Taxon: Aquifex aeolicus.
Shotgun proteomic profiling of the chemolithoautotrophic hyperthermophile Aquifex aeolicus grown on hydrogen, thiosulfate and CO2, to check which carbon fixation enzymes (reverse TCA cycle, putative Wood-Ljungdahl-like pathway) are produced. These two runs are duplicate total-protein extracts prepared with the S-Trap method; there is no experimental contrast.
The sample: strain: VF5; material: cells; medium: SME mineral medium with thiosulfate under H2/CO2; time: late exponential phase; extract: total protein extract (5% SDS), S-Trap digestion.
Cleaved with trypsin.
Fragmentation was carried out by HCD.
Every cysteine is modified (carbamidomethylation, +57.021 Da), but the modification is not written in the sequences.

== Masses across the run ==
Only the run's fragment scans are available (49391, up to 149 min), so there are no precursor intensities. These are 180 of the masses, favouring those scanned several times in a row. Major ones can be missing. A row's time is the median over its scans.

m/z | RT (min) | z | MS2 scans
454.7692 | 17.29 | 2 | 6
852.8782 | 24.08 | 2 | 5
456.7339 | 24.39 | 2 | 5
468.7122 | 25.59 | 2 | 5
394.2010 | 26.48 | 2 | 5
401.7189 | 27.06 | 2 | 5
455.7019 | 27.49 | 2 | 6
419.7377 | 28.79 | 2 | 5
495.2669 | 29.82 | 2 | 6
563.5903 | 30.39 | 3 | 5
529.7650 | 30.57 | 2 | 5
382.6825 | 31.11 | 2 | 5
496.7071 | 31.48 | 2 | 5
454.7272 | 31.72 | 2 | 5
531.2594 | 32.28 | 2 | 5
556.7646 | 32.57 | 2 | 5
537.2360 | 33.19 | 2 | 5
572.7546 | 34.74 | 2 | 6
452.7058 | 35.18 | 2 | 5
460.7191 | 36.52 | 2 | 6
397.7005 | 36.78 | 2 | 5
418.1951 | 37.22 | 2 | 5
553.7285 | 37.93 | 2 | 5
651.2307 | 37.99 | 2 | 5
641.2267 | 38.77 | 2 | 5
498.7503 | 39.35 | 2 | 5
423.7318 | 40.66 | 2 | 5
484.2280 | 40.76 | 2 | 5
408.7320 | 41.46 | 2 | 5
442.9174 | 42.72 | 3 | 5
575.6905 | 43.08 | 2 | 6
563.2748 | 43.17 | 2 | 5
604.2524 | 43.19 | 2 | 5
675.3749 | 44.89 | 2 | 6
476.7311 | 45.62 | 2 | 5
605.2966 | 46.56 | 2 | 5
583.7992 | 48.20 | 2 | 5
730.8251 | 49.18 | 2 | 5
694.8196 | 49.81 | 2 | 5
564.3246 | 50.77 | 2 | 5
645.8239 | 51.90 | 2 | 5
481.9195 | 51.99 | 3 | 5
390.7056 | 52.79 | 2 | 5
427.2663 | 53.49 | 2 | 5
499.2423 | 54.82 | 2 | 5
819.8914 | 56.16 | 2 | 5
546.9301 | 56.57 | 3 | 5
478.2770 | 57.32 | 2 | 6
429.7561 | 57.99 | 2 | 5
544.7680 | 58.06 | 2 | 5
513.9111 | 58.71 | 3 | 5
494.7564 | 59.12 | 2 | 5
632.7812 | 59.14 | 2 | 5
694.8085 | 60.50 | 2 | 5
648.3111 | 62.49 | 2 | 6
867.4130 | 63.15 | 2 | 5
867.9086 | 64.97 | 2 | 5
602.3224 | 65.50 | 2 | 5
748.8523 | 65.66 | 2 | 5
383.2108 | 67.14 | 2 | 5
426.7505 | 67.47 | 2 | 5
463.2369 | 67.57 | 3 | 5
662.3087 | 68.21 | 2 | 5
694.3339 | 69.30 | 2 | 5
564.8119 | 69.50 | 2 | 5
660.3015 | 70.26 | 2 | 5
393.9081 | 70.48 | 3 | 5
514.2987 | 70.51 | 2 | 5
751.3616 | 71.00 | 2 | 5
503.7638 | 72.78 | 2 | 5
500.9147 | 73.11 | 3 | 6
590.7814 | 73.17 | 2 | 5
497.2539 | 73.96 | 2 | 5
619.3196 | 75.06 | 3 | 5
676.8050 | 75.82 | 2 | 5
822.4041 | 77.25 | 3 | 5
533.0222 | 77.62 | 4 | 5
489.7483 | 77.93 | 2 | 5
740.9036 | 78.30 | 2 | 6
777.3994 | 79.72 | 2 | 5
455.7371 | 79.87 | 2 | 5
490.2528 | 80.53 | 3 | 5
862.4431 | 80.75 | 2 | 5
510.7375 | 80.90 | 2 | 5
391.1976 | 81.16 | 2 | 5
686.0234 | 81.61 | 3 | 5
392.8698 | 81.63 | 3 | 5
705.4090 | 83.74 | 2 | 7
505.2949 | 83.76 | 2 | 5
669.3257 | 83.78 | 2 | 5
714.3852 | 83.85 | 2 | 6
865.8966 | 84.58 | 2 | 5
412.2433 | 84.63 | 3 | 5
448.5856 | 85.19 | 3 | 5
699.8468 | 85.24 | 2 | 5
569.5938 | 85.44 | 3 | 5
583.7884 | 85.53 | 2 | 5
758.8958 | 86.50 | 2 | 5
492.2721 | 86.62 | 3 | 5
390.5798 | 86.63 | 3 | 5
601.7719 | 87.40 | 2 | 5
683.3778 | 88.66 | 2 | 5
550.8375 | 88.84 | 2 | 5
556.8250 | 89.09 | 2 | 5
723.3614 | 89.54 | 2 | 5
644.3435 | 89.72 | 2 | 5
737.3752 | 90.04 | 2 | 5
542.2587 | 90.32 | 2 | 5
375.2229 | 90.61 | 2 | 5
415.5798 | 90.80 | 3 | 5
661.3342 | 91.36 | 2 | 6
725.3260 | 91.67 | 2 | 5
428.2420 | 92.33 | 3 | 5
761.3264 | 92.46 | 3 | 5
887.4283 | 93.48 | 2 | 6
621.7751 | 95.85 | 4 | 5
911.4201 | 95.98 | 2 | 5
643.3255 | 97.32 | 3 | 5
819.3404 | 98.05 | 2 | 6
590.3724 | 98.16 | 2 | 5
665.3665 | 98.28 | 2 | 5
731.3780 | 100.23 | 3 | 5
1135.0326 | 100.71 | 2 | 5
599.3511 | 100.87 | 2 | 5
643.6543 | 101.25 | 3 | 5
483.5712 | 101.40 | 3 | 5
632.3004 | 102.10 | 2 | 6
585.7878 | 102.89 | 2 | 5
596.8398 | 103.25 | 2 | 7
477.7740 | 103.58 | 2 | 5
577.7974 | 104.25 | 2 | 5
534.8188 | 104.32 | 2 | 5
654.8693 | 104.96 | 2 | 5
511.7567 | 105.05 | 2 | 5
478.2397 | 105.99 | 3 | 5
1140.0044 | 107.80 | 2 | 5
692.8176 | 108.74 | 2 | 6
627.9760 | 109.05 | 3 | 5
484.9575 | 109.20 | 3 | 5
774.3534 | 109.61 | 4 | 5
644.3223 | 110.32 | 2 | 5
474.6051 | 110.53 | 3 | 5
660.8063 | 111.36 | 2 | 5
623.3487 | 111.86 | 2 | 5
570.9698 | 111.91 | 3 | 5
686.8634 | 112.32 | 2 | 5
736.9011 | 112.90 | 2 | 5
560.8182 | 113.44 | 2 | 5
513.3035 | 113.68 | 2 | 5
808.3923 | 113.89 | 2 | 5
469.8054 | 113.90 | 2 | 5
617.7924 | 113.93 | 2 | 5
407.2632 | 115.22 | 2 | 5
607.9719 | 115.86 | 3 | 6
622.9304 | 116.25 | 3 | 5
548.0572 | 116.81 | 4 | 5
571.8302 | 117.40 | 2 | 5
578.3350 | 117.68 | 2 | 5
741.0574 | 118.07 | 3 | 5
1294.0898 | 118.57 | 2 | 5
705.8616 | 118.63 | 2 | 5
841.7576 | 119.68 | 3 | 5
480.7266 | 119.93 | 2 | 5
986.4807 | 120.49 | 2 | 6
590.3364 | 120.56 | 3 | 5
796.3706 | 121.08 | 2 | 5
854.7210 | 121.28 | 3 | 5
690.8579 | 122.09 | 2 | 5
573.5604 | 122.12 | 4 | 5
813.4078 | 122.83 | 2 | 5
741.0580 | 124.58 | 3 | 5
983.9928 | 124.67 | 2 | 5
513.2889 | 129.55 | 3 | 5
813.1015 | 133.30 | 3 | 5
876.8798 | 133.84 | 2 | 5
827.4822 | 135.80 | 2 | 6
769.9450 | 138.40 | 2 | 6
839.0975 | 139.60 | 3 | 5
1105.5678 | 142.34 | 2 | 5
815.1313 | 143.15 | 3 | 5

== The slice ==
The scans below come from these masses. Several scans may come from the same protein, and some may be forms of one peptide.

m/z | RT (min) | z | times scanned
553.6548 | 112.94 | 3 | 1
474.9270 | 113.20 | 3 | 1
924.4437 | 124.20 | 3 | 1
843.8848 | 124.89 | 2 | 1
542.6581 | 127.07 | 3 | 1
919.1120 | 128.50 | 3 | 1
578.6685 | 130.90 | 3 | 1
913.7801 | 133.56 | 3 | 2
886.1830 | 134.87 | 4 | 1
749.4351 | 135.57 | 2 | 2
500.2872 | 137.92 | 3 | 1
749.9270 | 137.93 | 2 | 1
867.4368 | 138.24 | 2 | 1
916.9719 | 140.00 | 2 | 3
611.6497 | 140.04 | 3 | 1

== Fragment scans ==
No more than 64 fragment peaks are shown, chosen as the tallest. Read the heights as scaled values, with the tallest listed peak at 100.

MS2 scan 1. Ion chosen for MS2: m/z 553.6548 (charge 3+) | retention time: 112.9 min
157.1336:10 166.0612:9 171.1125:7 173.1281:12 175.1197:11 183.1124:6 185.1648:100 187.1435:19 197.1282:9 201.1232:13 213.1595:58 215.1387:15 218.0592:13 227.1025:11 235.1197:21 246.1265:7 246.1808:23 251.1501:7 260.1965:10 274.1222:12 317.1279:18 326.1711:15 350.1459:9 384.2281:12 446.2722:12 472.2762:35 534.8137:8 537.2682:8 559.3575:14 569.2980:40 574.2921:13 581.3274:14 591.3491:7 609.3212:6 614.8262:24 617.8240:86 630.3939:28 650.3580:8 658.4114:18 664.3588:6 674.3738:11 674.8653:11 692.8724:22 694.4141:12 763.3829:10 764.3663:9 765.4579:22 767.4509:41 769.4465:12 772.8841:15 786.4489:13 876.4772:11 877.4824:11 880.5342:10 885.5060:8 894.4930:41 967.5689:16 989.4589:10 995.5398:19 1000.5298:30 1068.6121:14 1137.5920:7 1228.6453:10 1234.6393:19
Candidate sequences:
* VLVLPHDVNSLPEVK [secure, 99%]
Peak assignments: a2+ (185.1648), b2+ (213.1595), y2+ (246.1808), internal-PEV (326.1711), internal-PHD (350.1459), y4+ (472.2762), y10++ (569.2980), y11++ (617.8240), y8+ (885.5060), y9+ (1000.5298), y10+ (1137.5920), y11+ (1234.6393)
Likely interfering peptide: ICGVCTSIHALASLR [z=3] - y1+ (175.1197), b2+ (274.1222), y4+ (446.2722), y5+ (559.3575), y6+ (630.3939), y7+ (767.4509), y8+ (880.5342), y9+ (967.5689), y10+ (1068.6121), y11+ (1228.6453)

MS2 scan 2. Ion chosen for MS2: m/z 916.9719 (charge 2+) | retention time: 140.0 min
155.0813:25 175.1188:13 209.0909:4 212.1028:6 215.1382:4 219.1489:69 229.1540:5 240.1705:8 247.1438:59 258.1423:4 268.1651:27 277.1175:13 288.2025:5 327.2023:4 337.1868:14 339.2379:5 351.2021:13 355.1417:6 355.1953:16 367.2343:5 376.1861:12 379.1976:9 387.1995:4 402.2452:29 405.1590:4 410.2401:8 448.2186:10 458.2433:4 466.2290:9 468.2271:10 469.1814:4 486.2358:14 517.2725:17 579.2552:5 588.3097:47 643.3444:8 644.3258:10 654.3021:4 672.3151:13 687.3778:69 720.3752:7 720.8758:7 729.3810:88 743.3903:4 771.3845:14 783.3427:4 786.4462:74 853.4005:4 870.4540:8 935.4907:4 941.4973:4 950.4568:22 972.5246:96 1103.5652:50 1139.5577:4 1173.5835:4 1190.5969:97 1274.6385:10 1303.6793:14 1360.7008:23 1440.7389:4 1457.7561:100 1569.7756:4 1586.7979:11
Candidate sequences:
* VFEPGLSMWVVADNIR [secure, 99%]
Peak assignments: internal-PG (155.0813), y1+ (175.1188), a2+ (219.1489), b2+ (247.1438), internal-GLS (258.1423), internal-PGL (268.1651), internal-FE (277.1175), y2+ (288.2025), internal-PGLS (355.1953), b3+ (376.1861), y3+ (402.2452), internal-SMW (405.1590), internal-PGLSM (486.2358), y4+ (517.2725), y5+ (588.3097), b6+ (643.3444), internal-PGLSMW (672.3151), y6+ (687.3778), y13-H2O++ (720.3752), y13-H2O++ M+1 (720.8758), y13++ (729.3810), y7+ (786.4462), y8+ (972.5246), y9+ (1103.5652), y10+ (1190.5969), y11+ (1303.6793), y12+ (1360.7008), y13-NH3+ (1440.7389), y13+ (1457.7561), y14-NH3+ (1569.7756), y14+ (1586.7979)

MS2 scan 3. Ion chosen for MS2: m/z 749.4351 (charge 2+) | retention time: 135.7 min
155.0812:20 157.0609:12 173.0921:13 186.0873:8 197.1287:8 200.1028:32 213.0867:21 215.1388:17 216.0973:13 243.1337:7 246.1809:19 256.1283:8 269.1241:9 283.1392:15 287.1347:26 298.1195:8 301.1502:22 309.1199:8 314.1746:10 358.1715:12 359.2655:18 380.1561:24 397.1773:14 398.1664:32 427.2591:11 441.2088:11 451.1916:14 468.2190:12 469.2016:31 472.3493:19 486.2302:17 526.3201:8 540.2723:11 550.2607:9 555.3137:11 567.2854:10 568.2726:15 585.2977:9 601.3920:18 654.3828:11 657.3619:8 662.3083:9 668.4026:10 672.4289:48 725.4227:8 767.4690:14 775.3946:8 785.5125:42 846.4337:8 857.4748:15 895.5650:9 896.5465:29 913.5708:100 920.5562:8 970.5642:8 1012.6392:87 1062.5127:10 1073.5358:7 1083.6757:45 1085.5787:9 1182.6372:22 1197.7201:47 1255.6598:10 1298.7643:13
Candidate sequences:
* GAATNAVQIAELLVK [secure, 99%]
Peak assignments: internal-AT-H2O (155.0812), internal-AT (173.0921), internal-NA (186.0873), b3+ (200.1028), internal-EL-CO (215.1388), internal-TN (216.0973), internal-EL (243.1337), y2+ (246.1809), internal-ATN-H2O (269.1241), b4-H2O+ (283.1392), internal-ATN (287.1347), b4+ (301.1502), internal-AATN (358.1715), y3+ (359.2655), b5-NH3+ (398.1664), b6-H2O+ (468.2190), b6-NH3+ (469.2016), y4+ (472.3493), b6+ (486.2302), b7-H2O+ (567.2854), b7-NH3+ (568.2726), b7+ (585.2977), y5+ (601.3920), y6+ (672.4289), y7+ (785.5125), y8-H2O+ (895.5650), y8-NH3+ (896.5465), y8+ (913.5708), y9+ (1012.6392), y10+ (1083.6757), y11+ (1197.7201), y12+ (1298.7643)

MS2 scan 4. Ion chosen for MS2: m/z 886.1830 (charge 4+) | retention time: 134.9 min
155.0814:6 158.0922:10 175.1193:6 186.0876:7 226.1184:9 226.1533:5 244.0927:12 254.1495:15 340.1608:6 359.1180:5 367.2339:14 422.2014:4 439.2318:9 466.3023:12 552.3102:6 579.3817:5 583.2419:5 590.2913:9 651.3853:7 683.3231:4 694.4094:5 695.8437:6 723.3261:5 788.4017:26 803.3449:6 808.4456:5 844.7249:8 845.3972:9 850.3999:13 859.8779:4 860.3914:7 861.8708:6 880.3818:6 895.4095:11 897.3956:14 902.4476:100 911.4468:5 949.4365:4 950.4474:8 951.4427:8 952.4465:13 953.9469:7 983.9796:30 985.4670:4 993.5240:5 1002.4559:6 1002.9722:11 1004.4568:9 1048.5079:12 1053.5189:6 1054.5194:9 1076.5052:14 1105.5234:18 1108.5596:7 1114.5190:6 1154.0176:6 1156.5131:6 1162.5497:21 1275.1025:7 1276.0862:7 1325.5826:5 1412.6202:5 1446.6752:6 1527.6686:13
Candidate sequences:
* NAPGVIVIDNPQNNEYPMPIMAEGRDEVFVGR [probable, 90%]
Peak assignments: internal-PG (155.0814), a2+ (158.0922), y1+ (175.1193), b2+ (186.0876), internal-PQ (226.1184), internal-NE (244.0927), internal-PGV (254.1495), b4+ (340.1608), internal-PGVI (367.2339), b5-NH3+ (422.2014), b5+ (439.2318), internal-PGVIV (466.3023), b6+ (552.3102), b7+ (651.3853), y12++ (683.3231), y14++ (788.4017), y15-NH3++ (845.3972), y22+++ (850.3999), y16++ (902.4476), y17++ (983.9796), b10+ (993.5240), y18++ (1048.5079), y19++ (1105.5234), y20-NH3++ (1154.0176), y20++ (1162.5497), y22++ (1275.1025)

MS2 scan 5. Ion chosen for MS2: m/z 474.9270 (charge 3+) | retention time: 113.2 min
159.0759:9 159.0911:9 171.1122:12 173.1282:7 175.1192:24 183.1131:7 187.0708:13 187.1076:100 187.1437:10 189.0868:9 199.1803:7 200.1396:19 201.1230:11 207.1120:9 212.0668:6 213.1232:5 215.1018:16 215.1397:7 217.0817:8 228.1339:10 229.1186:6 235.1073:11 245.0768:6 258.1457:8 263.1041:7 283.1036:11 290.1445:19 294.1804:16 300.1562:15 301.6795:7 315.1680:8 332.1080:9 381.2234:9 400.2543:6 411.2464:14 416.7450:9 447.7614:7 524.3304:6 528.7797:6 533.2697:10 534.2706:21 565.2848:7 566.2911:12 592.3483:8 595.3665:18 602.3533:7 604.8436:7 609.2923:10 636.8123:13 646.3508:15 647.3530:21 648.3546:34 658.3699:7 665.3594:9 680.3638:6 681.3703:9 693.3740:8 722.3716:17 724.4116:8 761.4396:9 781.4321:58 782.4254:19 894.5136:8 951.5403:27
Candidate sequences:
* DVSGLGLGEALHVR [secure, 99%]
Peak assignments: y1+ (175.1192), a2+ (187.1076), b2+ (215.1018), internal-GLG (228.1339), internal-SGL (258.1457), internal-LGE (300.1562), internal-SGLG (315.1680), y3+ (411.2464), y8++ (447.7614), y4+ (524.3304), b12-H2O++ (566.2911), y5+ (595.3665), y12++ (604.8436), y6+ (724.4116), y7+ (781.4321), y8+ (894.5136), y9+ (951.5403)

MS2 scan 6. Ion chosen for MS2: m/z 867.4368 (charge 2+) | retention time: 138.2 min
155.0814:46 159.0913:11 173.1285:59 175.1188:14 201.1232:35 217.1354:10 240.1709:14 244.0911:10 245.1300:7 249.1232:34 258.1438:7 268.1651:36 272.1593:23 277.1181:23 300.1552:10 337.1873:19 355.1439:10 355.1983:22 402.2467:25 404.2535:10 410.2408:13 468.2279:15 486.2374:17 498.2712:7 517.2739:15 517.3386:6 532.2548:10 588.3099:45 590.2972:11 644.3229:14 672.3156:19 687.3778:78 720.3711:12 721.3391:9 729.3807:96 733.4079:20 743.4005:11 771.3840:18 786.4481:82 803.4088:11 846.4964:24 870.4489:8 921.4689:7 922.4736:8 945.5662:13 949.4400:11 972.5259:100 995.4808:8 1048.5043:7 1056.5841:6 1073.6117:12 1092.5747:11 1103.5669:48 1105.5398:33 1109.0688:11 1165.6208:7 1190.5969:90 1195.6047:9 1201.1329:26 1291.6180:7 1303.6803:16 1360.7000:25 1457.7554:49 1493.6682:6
Against scan 2, the neutral mass is about 99.07 Da lighter. Shared peaks include scan 2's y7+, y8+, y9+, y10+, y11+, y12+, y13+ and y13++. Shifted by that mass: that scan's b3+ to 277.1181 (b2+ here).
Candidate sequences:
* FEPGLSMWVVADNIR [secure, 99%]
Peak assignments: internal-PG (155.0814), W immonium (159.0913), internal-LS-CO (173.1285), y1+ (175.1188), internal-LS (201.1232), a2+ (249.1232), internal-GLS (258.1438), internal-PGL (268.1651), b2+ (277.1181), internal-PGLS (355.1983), y3+ (402.2467), internal-PGLSM (486.2374), y4+ (517.2739), y5+ (588.3099), internal-PGLSMW (672.3156), y6+ (687.3778), y13-H2O++ (720.3711), y13++ (729.3807), y7+ (786.4481), y8+ (972.5259), y9+ (1103.5669), y10+ (1190.5969), y11+ (1303.6803), y12+ (1360.7000), y13+ (1457.7554)

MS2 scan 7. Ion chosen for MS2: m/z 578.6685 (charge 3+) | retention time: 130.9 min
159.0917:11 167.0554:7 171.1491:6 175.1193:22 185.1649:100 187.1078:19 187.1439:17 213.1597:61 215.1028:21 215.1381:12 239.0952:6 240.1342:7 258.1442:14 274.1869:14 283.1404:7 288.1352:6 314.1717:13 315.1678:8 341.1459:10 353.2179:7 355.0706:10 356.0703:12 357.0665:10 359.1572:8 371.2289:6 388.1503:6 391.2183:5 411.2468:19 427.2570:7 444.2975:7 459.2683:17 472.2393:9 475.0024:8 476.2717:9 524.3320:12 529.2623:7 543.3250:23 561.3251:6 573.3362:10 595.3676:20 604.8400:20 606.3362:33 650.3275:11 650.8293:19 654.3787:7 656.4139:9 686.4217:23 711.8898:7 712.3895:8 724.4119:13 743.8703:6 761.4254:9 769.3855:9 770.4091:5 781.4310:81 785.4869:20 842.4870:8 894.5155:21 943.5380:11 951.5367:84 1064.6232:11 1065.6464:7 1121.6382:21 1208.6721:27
Compared with scan 5, this peptide measures about 311.22 Da heavier. The peaks in common include scan 5's y3+, y4+, y5+, y6+, y7+, y8+, y9+ and y12++.
Candidate sequences:
* IVVDVSGLGLGEALHVR [secure, 99%]
Peak assignments: y1+ (175.1193), a2+ (185.1649), internal-VS (187.1078), b2+ (213.1597), internal-VD (215.1028), y2+ (274.1869), internal-VVD (314.1717), internal-SGLG (315.1678), internal-DVSG (359.1572), y7++ (391.2183), y3+ (411.2468), b4+ (427.2570), y9++ (476.2717), y4+ (524.3320), y11++ (561.3251), y5+ (595.3676), y12++ (604.8400), y13++ (654.3787), y14++ (711.8898), y14++ M+1 (712.3895), y6+ (724.4119), y15++ (761.4254), y7+ (781.4310), y8+ (894.5155), y9+ (951.5367), y10+ (1064.6232), y11+ (1121.6382), y12+ (1208.6721)
Likely interfering peptide: GVTLVIEGVLR [z=2] - b3+ (258.1442), b4+ (371.2289), y5+ (573.3362), y6+ (686.4217), y7+ (785.4869)

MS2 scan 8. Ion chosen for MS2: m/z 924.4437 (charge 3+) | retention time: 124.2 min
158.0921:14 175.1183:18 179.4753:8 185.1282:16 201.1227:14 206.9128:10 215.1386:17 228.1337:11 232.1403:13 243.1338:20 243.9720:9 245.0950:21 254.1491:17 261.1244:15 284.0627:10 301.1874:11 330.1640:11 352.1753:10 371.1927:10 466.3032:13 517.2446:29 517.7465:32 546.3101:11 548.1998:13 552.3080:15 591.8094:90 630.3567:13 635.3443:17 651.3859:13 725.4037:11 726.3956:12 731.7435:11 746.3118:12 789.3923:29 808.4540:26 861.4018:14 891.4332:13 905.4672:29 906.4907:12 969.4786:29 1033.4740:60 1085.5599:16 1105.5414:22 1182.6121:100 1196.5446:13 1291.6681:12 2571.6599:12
Compared with scan 4, this peptide measures about 770.39 Da lighter. Shared peaks include that scan's b6+, b7+ and y1+. Shifted by that mass, divided by the ion's charge: that scan's y16++ to 517.2446 (y9++ here).
Candidate sequences:
* NAPGVIVIDNPQNNEYPM[+15.9949]PIM[+15.9949]AEGR [probable, 90%]
Peak assignments: a2+ (158.0921), y1+ (175.1183), y2+ (232.1403), internal-PGV (254.1491), internal-PGVIV (466.3032), y9++ (517.2446), y9++ M+1 (517.7465), b6+ (552.3080), b7+ (651.3859), internal-PQNNEY (746.3118), y7+ (789.3923), y9-CH4SO+ (969.4786), y9+ (1033.4740), y10+ (1196.5446)

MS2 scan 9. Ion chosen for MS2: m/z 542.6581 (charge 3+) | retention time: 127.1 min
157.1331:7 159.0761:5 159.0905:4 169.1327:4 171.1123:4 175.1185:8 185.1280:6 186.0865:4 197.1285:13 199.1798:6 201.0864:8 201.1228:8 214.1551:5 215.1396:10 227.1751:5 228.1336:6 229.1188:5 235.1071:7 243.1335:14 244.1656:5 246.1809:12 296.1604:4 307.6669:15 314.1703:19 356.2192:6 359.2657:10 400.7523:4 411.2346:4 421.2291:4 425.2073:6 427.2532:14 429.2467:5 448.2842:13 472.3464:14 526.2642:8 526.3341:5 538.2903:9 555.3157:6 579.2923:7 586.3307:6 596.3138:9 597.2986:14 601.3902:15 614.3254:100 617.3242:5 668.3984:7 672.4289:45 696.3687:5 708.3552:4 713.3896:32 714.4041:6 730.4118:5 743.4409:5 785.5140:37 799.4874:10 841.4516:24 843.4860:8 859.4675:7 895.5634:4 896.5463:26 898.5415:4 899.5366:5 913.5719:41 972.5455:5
Compared with scan 3, this peptide measures about 128.10 Da heavier. Shared peaks include scan 3's y2+, y3+, y4+, y5+, y6+, y7+ and y8+. Shifted by that mass: scan 3's b4+ to 429.2467 (b5+ here), b6+ to 614.3254 (b7+ here), b7+ to 713.3896 (b8+ here).
Candidate sequences:
* KGAATNAVQIAELLVK [secure, 99%]
Peak assignments: internal-IA-CO (157.1331), internal-AV (171.1123), internal-IA (185.1280), internal-NA (186.0865), internal-LL-CO (199.1798), internal-AE (201.0864), internal-EL-CO (215.1396), internal-LL (227.1751), internal-VQ (228.1336), internal-EL (243.1335), y2+ (246.1809), internal-IAE-H2O (296.1604), b7++ (307.6669), internal-IAE (314.1703), internal-ELL (356.2192), y3+ (359.2657), b5-H2O+ (411.2346), b9++ (421.2291), internal-IAEL (427.2532), b5+ (429.2467), y8-H2O++ (448.2842), y4+ (472.3464), b6-NH3+ (526.2642), a7+ (586.3307), b7-H2O+ (596.3138), b7-NH3+ (597.2986), y5+ (601.3902), b7+ (614.3254), y6+ (672.4289), b8-NH3+ (696.3687), b8+ (713.3896), y7+ (785.5140), b9+ (841.4516), y8-H2O+ (895.5634), y8-NH3+ (896.5463), y8+ (913.5719)

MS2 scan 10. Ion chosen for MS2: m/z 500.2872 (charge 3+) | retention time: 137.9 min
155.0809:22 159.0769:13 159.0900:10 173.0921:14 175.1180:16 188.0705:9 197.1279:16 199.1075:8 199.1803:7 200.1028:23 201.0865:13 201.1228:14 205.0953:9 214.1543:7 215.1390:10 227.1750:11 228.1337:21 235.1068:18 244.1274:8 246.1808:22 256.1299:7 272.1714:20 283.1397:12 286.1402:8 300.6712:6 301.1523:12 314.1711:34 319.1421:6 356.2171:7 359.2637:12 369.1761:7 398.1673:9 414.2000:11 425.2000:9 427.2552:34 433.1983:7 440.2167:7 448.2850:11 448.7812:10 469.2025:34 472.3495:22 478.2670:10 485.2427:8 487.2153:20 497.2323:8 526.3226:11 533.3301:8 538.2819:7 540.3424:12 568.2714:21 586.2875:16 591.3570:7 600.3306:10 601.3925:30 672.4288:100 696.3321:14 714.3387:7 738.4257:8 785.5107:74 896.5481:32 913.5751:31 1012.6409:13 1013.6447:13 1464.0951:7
Relative to scan 3, this peptide measures about 0.98 Da heavier. The peaks in common include scan 3's y2+, y3+, y4+, y5+, y6+, y7+, y8+ and y9+. Shifted by that mass: that scan's b6+ to 487.2153, b7+ to 586.2875.
Candidate sequences:
* GAATN[+0.9840]AVQIAELLVK [secure, 98%]
Peak assignments: internal-AT-H2O (155.0809), internal-AT (173.0921), internal-LL-CO (199.1803), b3+ (200.1028), internal-AE (201.0865), internal-LL (227.1750), internal-VQ (228.1337), internal-AAT (244.1274), y2+ (246.1808), b4-H2O+ (283.1397), internal-N[+0.9840]AV (286.1402), b4+ (301.1523), internal-IAE (314.1711), internal-ELL (356.2171), y3+ (359.2637), b5-H2O+ (398.1673), internal-N[+0.9840]AVQ (414.2000), internal-IAEL (427.2552), y8-H2O++ (448.2850), y8-NH3++ (448.7812), b6-H2O+ (469.2025), y4+ (472.3495), b6+ (487.2153), y10-H2O++ (533.3301), b7-H2O+ (568.2714), b7+ (586.2875), y5+ (601.3925), y6+ (672.4288), b8-H2O+ (696.3321), b8+ (714.3387), y7+ (785.5107), y8-NH3+ (896.5481), y8+ (913.5751), y9+ (1012.6409), y9+ M+1 (1013.6447)

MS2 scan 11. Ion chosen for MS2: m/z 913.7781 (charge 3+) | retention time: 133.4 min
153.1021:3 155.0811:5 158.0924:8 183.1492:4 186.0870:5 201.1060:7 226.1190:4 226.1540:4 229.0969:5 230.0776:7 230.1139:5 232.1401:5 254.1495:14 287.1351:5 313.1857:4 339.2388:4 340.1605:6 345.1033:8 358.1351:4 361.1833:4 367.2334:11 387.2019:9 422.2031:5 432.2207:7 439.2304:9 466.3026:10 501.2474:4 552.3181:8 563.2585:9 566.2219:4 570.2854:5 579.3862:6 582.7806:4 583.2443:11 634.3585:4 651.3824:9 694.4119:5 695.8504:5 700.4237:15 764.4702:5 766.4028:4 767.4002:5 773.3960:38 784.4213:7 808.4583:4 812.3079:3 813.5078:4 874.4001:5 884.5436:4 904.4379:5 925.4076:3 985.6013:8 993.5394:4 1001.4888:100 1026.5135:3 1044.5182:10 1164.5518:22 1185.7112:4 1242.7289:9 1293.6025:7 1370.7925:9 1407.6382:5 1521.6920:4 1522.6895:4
Against scan 8, this peptide measures about 32.00 Da lighter. Recurring here: that scan's b6+, b7+ and y2+. Shifted by that mass, divided by the ion's charge: that scan's y9+ to 1001.4888, y9++ to 501.2474, y10+ to 1164.5518.
Candidate sequences:
* NAPGVIVIDNPQNNEYPMPIMAEGR [secure, 99%]
Peak assignments: internal-PG (155.0811), a2+ (158.0924), b2+ (186.0870), internal-PQ (226.1190), internal-DN (230.0776), y2+ (232.1401), internal-PGV (254.1495), b4+ (340.1605), internal-NNE (358.1351), y3+ (361.1833), internal-PGVI (367.2334), y7++ (387.2019), b5-NH3+ (422.2031), y4+ (432.2207), b5+ (439.2304), internal-PGVIV (466.3026), y9++ (501.2474), b6+ (552.3181), y5+ (563.2585), internal-PGVIVI (579.3862), y10++ (582.7806), internal-PQNNE (583.2443), b7-NH3+ (634.3585), b7+ (651.3824), b8+ (764.4702), y7+ (773.3960), y8+ (904.4379), b10+ (993.5394), y9+ (1001.4888), y10+ (1164.5518), y11+ (1293.6025), y12+ (1407.6382), y13+ (1521.6920), y13+ M+1 (1522.6895)

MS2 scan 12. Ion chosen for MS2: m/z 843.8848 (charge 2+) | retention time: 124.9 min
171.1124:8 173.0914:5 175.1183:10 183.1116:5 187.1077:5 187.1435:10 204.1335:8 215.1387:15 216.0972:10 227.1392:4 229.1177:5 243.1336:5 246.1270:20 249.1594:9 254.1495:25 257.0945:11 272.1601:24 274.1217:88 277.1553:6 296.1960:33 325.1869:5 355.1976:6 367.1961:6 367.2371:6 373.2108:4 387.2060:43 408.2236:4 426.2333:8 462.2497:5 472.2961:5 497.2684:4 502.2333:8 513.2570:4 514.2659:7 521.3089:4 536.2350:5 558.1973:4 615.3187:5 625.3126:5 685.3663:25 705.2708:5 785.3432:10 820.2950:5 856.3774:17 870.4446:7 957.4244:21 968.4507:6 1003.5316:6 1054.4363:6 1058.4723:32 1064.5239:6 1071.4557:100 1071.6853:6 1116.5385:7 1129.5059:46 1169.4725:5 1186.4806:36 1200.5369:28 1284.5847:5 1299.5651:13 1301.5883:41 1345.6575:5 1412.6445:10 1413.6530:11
Candidate sequences:
* LCLIDPGNCEFYGK via the M+1 peak [secure, 99%]
Peak assignments: y2-NH3+ (187.1077), y2+ (204.1335), internal-ID (229.1177), a2+ (246.1270), b2+ (274.1217), y3+ (367.1961), b3+ (387.2060), internal-CLID (502.2333), y4+ (514.2659), y9++ (536.2350), internal-PGNCE (558.1973), b5+ (615.3187), y9-NH3+ (1054.4363), y9+ (1071.4557), y10+ (1186.4806), y11+ (1299.5651), y12+ (1412.6445), y12+ M+1 (1413.6530)

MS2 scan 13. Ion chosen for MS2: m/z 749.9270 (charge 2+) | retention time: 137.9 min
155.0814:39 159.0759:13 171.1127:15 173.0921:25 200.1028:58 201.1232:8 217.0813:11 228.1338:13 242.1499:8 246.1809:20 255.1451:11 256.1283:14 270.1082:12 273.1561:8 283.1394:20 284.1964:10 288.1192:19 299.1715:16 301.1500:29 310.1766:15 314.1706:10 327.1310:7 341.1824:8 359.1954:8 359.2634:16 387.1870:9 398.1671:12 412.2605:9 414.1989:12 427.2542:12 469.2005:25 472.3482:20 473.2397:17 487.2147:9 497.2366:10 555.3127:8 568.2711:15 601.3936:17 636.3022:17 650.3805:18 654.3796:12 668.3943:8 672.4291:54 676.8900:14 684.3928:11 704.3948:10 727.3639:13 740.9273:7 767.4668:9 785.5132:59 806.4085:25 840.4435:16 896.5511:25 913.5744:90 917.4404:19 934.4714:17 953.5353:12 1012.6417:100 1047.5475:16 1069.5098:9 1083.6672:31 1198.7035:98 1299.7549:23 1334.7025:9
The same neutral mass as scan 10, in a different charge state and at about the same time. The peaks in common include that scan's y2+, y3+, y4+, y5+, y6+, y7+, y8+ and y9+.
Candidate sequences:
* GAATN[+0.9840]AVQIAELLVK [secure, 99%]
Peak assignments: internal-AT-H2O (155.0814), internal-AV (171.1127), internal-AT (173.0921), b3+ (200.1028), internal-TN[+0.9840] (217.0813), internal-VQ (228.1338), internal-QI (242.1499), y2+ (246.1809), internal-ATN[+0.9840]-H2O (270.1082), a4+ (273.1561), b4-H2O+ (283.1394), internal-ATN[+0.9840] (288.1192), internal-AVQ (299.1715), b4+ (301.1500), internal-IAE (314.1706), y3+ (359.2634), internal-TN[+0.9840]AV (387.1870), b5-H2O+ (398.1671), internal-N[+0.9840]AVQ (414.1989), internal-IAEL (427.2542), b6-H2O+ (469.2005), y4+ (472.3482), b6+ (487.2147), b7-H2O+ (568.2711), y5+ (601.3936), y12++ (650.3805), y6+ (672.4291), y13-H2O++ (676.8900), prec-H2O++ (740.9273), y7+ (785.5132), y8-NH3+ (896.5511), y8+ (913.5744), y9+ (1012.6417), y10+ (1083.6672), y11+ (1198.7035), y12+ (1299.7549)

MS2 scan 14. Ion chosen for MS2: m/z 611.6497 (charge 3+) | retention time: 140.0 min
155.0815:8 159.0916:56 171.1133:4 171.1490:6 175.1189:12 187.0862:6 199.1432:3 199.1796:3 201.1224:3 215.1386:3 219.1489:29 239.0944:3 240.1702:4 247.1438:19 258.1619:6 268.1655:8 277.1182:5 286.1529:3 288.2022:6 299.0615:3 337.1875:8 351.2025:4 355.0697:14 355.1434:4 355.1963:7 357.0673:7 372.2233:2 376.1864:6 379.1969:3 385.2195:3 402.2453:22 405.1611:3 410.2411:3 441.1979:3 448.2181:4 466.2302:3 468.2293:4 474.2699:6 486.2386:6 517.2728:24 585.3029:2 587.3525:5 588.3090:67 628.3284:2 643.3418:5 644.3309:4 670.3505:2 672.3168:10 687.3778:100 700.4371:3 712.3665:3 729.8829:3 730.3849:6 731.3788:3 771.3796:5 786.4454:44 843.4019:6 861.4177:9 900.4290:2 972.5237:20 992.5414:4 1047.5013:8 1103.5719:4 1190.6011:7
Same neutral mass as scan 2, in a different charge state and at about the same time. Shared peaks include that scan's y3+, y4+, y5+, y6+, y7+, y8+, y9+ and y10+.
Candidate sequences:
* VFEPGLSMWVVADNIR [secure, 99%]
Peak assignments: internal-PG (155.0815), W immonium (159.0916), internal-GL (171.1133), internal-VV-CO (171.1490), y1+ (175.1189), internal-VV (199.1432), internal-LS (201.1224), a2+ (219.1489), b2+ (247.1438), internal-WV-CO (258.1619), internal-PGL (268.1655), internal-FE (277.1182), internal-WV (286.1529), y2+ (288.2022), internal-PGLS (355.1963), b3+ (376.1864), y3-NH3+ (385.2195), y3+ (402.2453), internal-SMW (405.1611), internal-PGLSM (486.2386), y4+ (517.2728), y5+ (588.3090), b6+ (643.3418), y6-NH3+ (670.3505), internal-PGLSMW (672.3168), y6+ (687.3778), b7-H2O+ (712.3665), y7+ (786.4454), b8-H2O+ (843.4019), b8+ (861.4177), y8+ (972.5237), b9+ (1047.5013), y9+ (1103.5719), y10+ (1190.6011)

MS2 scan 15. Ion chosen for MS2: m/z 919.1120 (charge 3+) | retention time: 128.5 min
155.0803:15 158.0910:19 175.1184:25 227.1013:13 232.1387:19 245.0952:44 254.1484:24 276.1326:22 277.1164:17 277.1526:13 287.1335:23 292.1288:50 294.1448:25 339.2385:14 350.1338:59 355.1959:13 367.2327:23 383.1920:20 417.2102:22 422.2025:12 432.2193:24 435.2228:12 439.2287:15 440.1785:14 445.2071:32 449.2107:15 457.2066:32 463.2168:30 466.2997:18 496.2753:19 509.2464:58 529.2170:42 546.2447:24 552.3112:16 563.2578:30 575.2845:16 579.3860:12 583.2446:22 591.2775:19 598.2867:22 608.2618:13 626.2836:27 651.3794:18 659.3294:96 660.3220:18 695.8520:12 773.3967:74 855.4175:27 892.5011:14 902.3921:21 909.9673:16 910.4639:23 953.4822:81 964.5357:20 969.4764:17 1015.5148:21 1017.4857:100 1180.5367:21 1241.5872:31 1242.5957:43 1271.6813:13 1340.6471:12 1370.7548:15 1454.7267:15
Relative to scan 8, the neutral mass is about 16.00 Da lighter. Shared peaks include scan 8's b6+, b7+, y1+ and y2+. Moved by the same mass, divided by the ion's charge: scan 8's y7+ to 773.3967, y9+ to 1017.4857, y9++ to 509.2464, y10+ to 1180.5367.
Candidate sequences:
* NAPGVIVIDNPQNNEYPM[+15.9949]PIMAEGR [probable, 90%]
Peak assignments: a2+ (158.0910), y1+ (175.1184), y2+ (232.1387), internal-PGV (254.1484), internal-PGVI (367.2327), b5-NH3+ (422.2025), y4+ (432.2193), b5+ (439.2287), internal-IMAE (445.2071), internal-PGVIV (466.2997), y9++ (509.2464), b6+ (552.3112), y5+ (563.2578), internal-PGVIVI (579.3860), internal-PQNNE (583.2446), b7+ (651.3794), y7+ (773.3967), y9-CH4SO+ (953.4822), y9+ (1017.4857), y10+ (1180.5367)

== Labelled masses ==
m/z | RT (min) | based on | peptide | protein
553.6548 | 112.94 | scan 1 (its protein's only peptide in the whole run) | VLVLPHDVNSLPEVK | scbA (rests on one peptide)
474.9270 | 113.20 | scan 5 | DVSGLGLGEALHVR | ctc
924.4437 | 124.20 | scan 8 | NAPGVIVIDNPQNNEYPM[+15.9949]PIM[+15.9949]AEGR | asd
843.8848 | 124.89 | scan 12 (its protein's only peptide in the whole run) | LCLIDPGNCEFYGK via the M+1 peak | scbA (rests on one peptide)
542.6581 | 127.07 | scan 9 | KGAATNAVQIAELLVK | asd
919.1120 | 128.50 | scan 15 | NAPGVIVIDNPQNNEYPM[+15.9949]PIMAEGR | asd
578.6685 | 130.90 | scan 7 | IVVDVSGLGLGEALHVR | ctc
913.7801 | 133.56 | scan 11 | NAPGVIVIDNPQNNEYPMPIMAEGR | asd
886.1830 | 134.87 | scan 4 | NAPGVIVIDNPQNNEYPMPIMAEGRDEVFVGR | asd
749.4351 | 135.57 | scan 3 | GAATNAVQIAELLVK | asd
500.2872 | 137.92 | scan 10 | GAATN[+0.9840]AVQIAELLVK | asd
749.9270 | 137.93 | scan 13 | GAATN[+0.9840]AVQIAELLVK | asd
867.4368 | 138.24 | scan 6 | FEPGLSMWVVADNIR | asd
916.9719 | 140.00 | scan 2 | VFEPGLSMWVVADNIR | asd
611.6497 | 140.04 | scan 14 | VFEPGLSMWVVADNIR | asd

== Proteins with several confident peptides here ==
- Scans 1 and 12: 2 peptides of Adhesion protein (scbA, O67917). These scans cover residues 150-163 and 260-274 of its 290 residues.
- Scans 2, 3, 4, 6, 8, 9, 10, 11, 13, 14 and 15: 6 peptides of Aspartate-semialdehyde dehydrogenase (asd, O67716). These scans cover residues 268-299 and 305-336 of its 340 residues.
- Scans 5 and 7: 2 peptides of General stress protein CTC (ctc, O66678). These scans cover residues 89-105 of its 151 residues.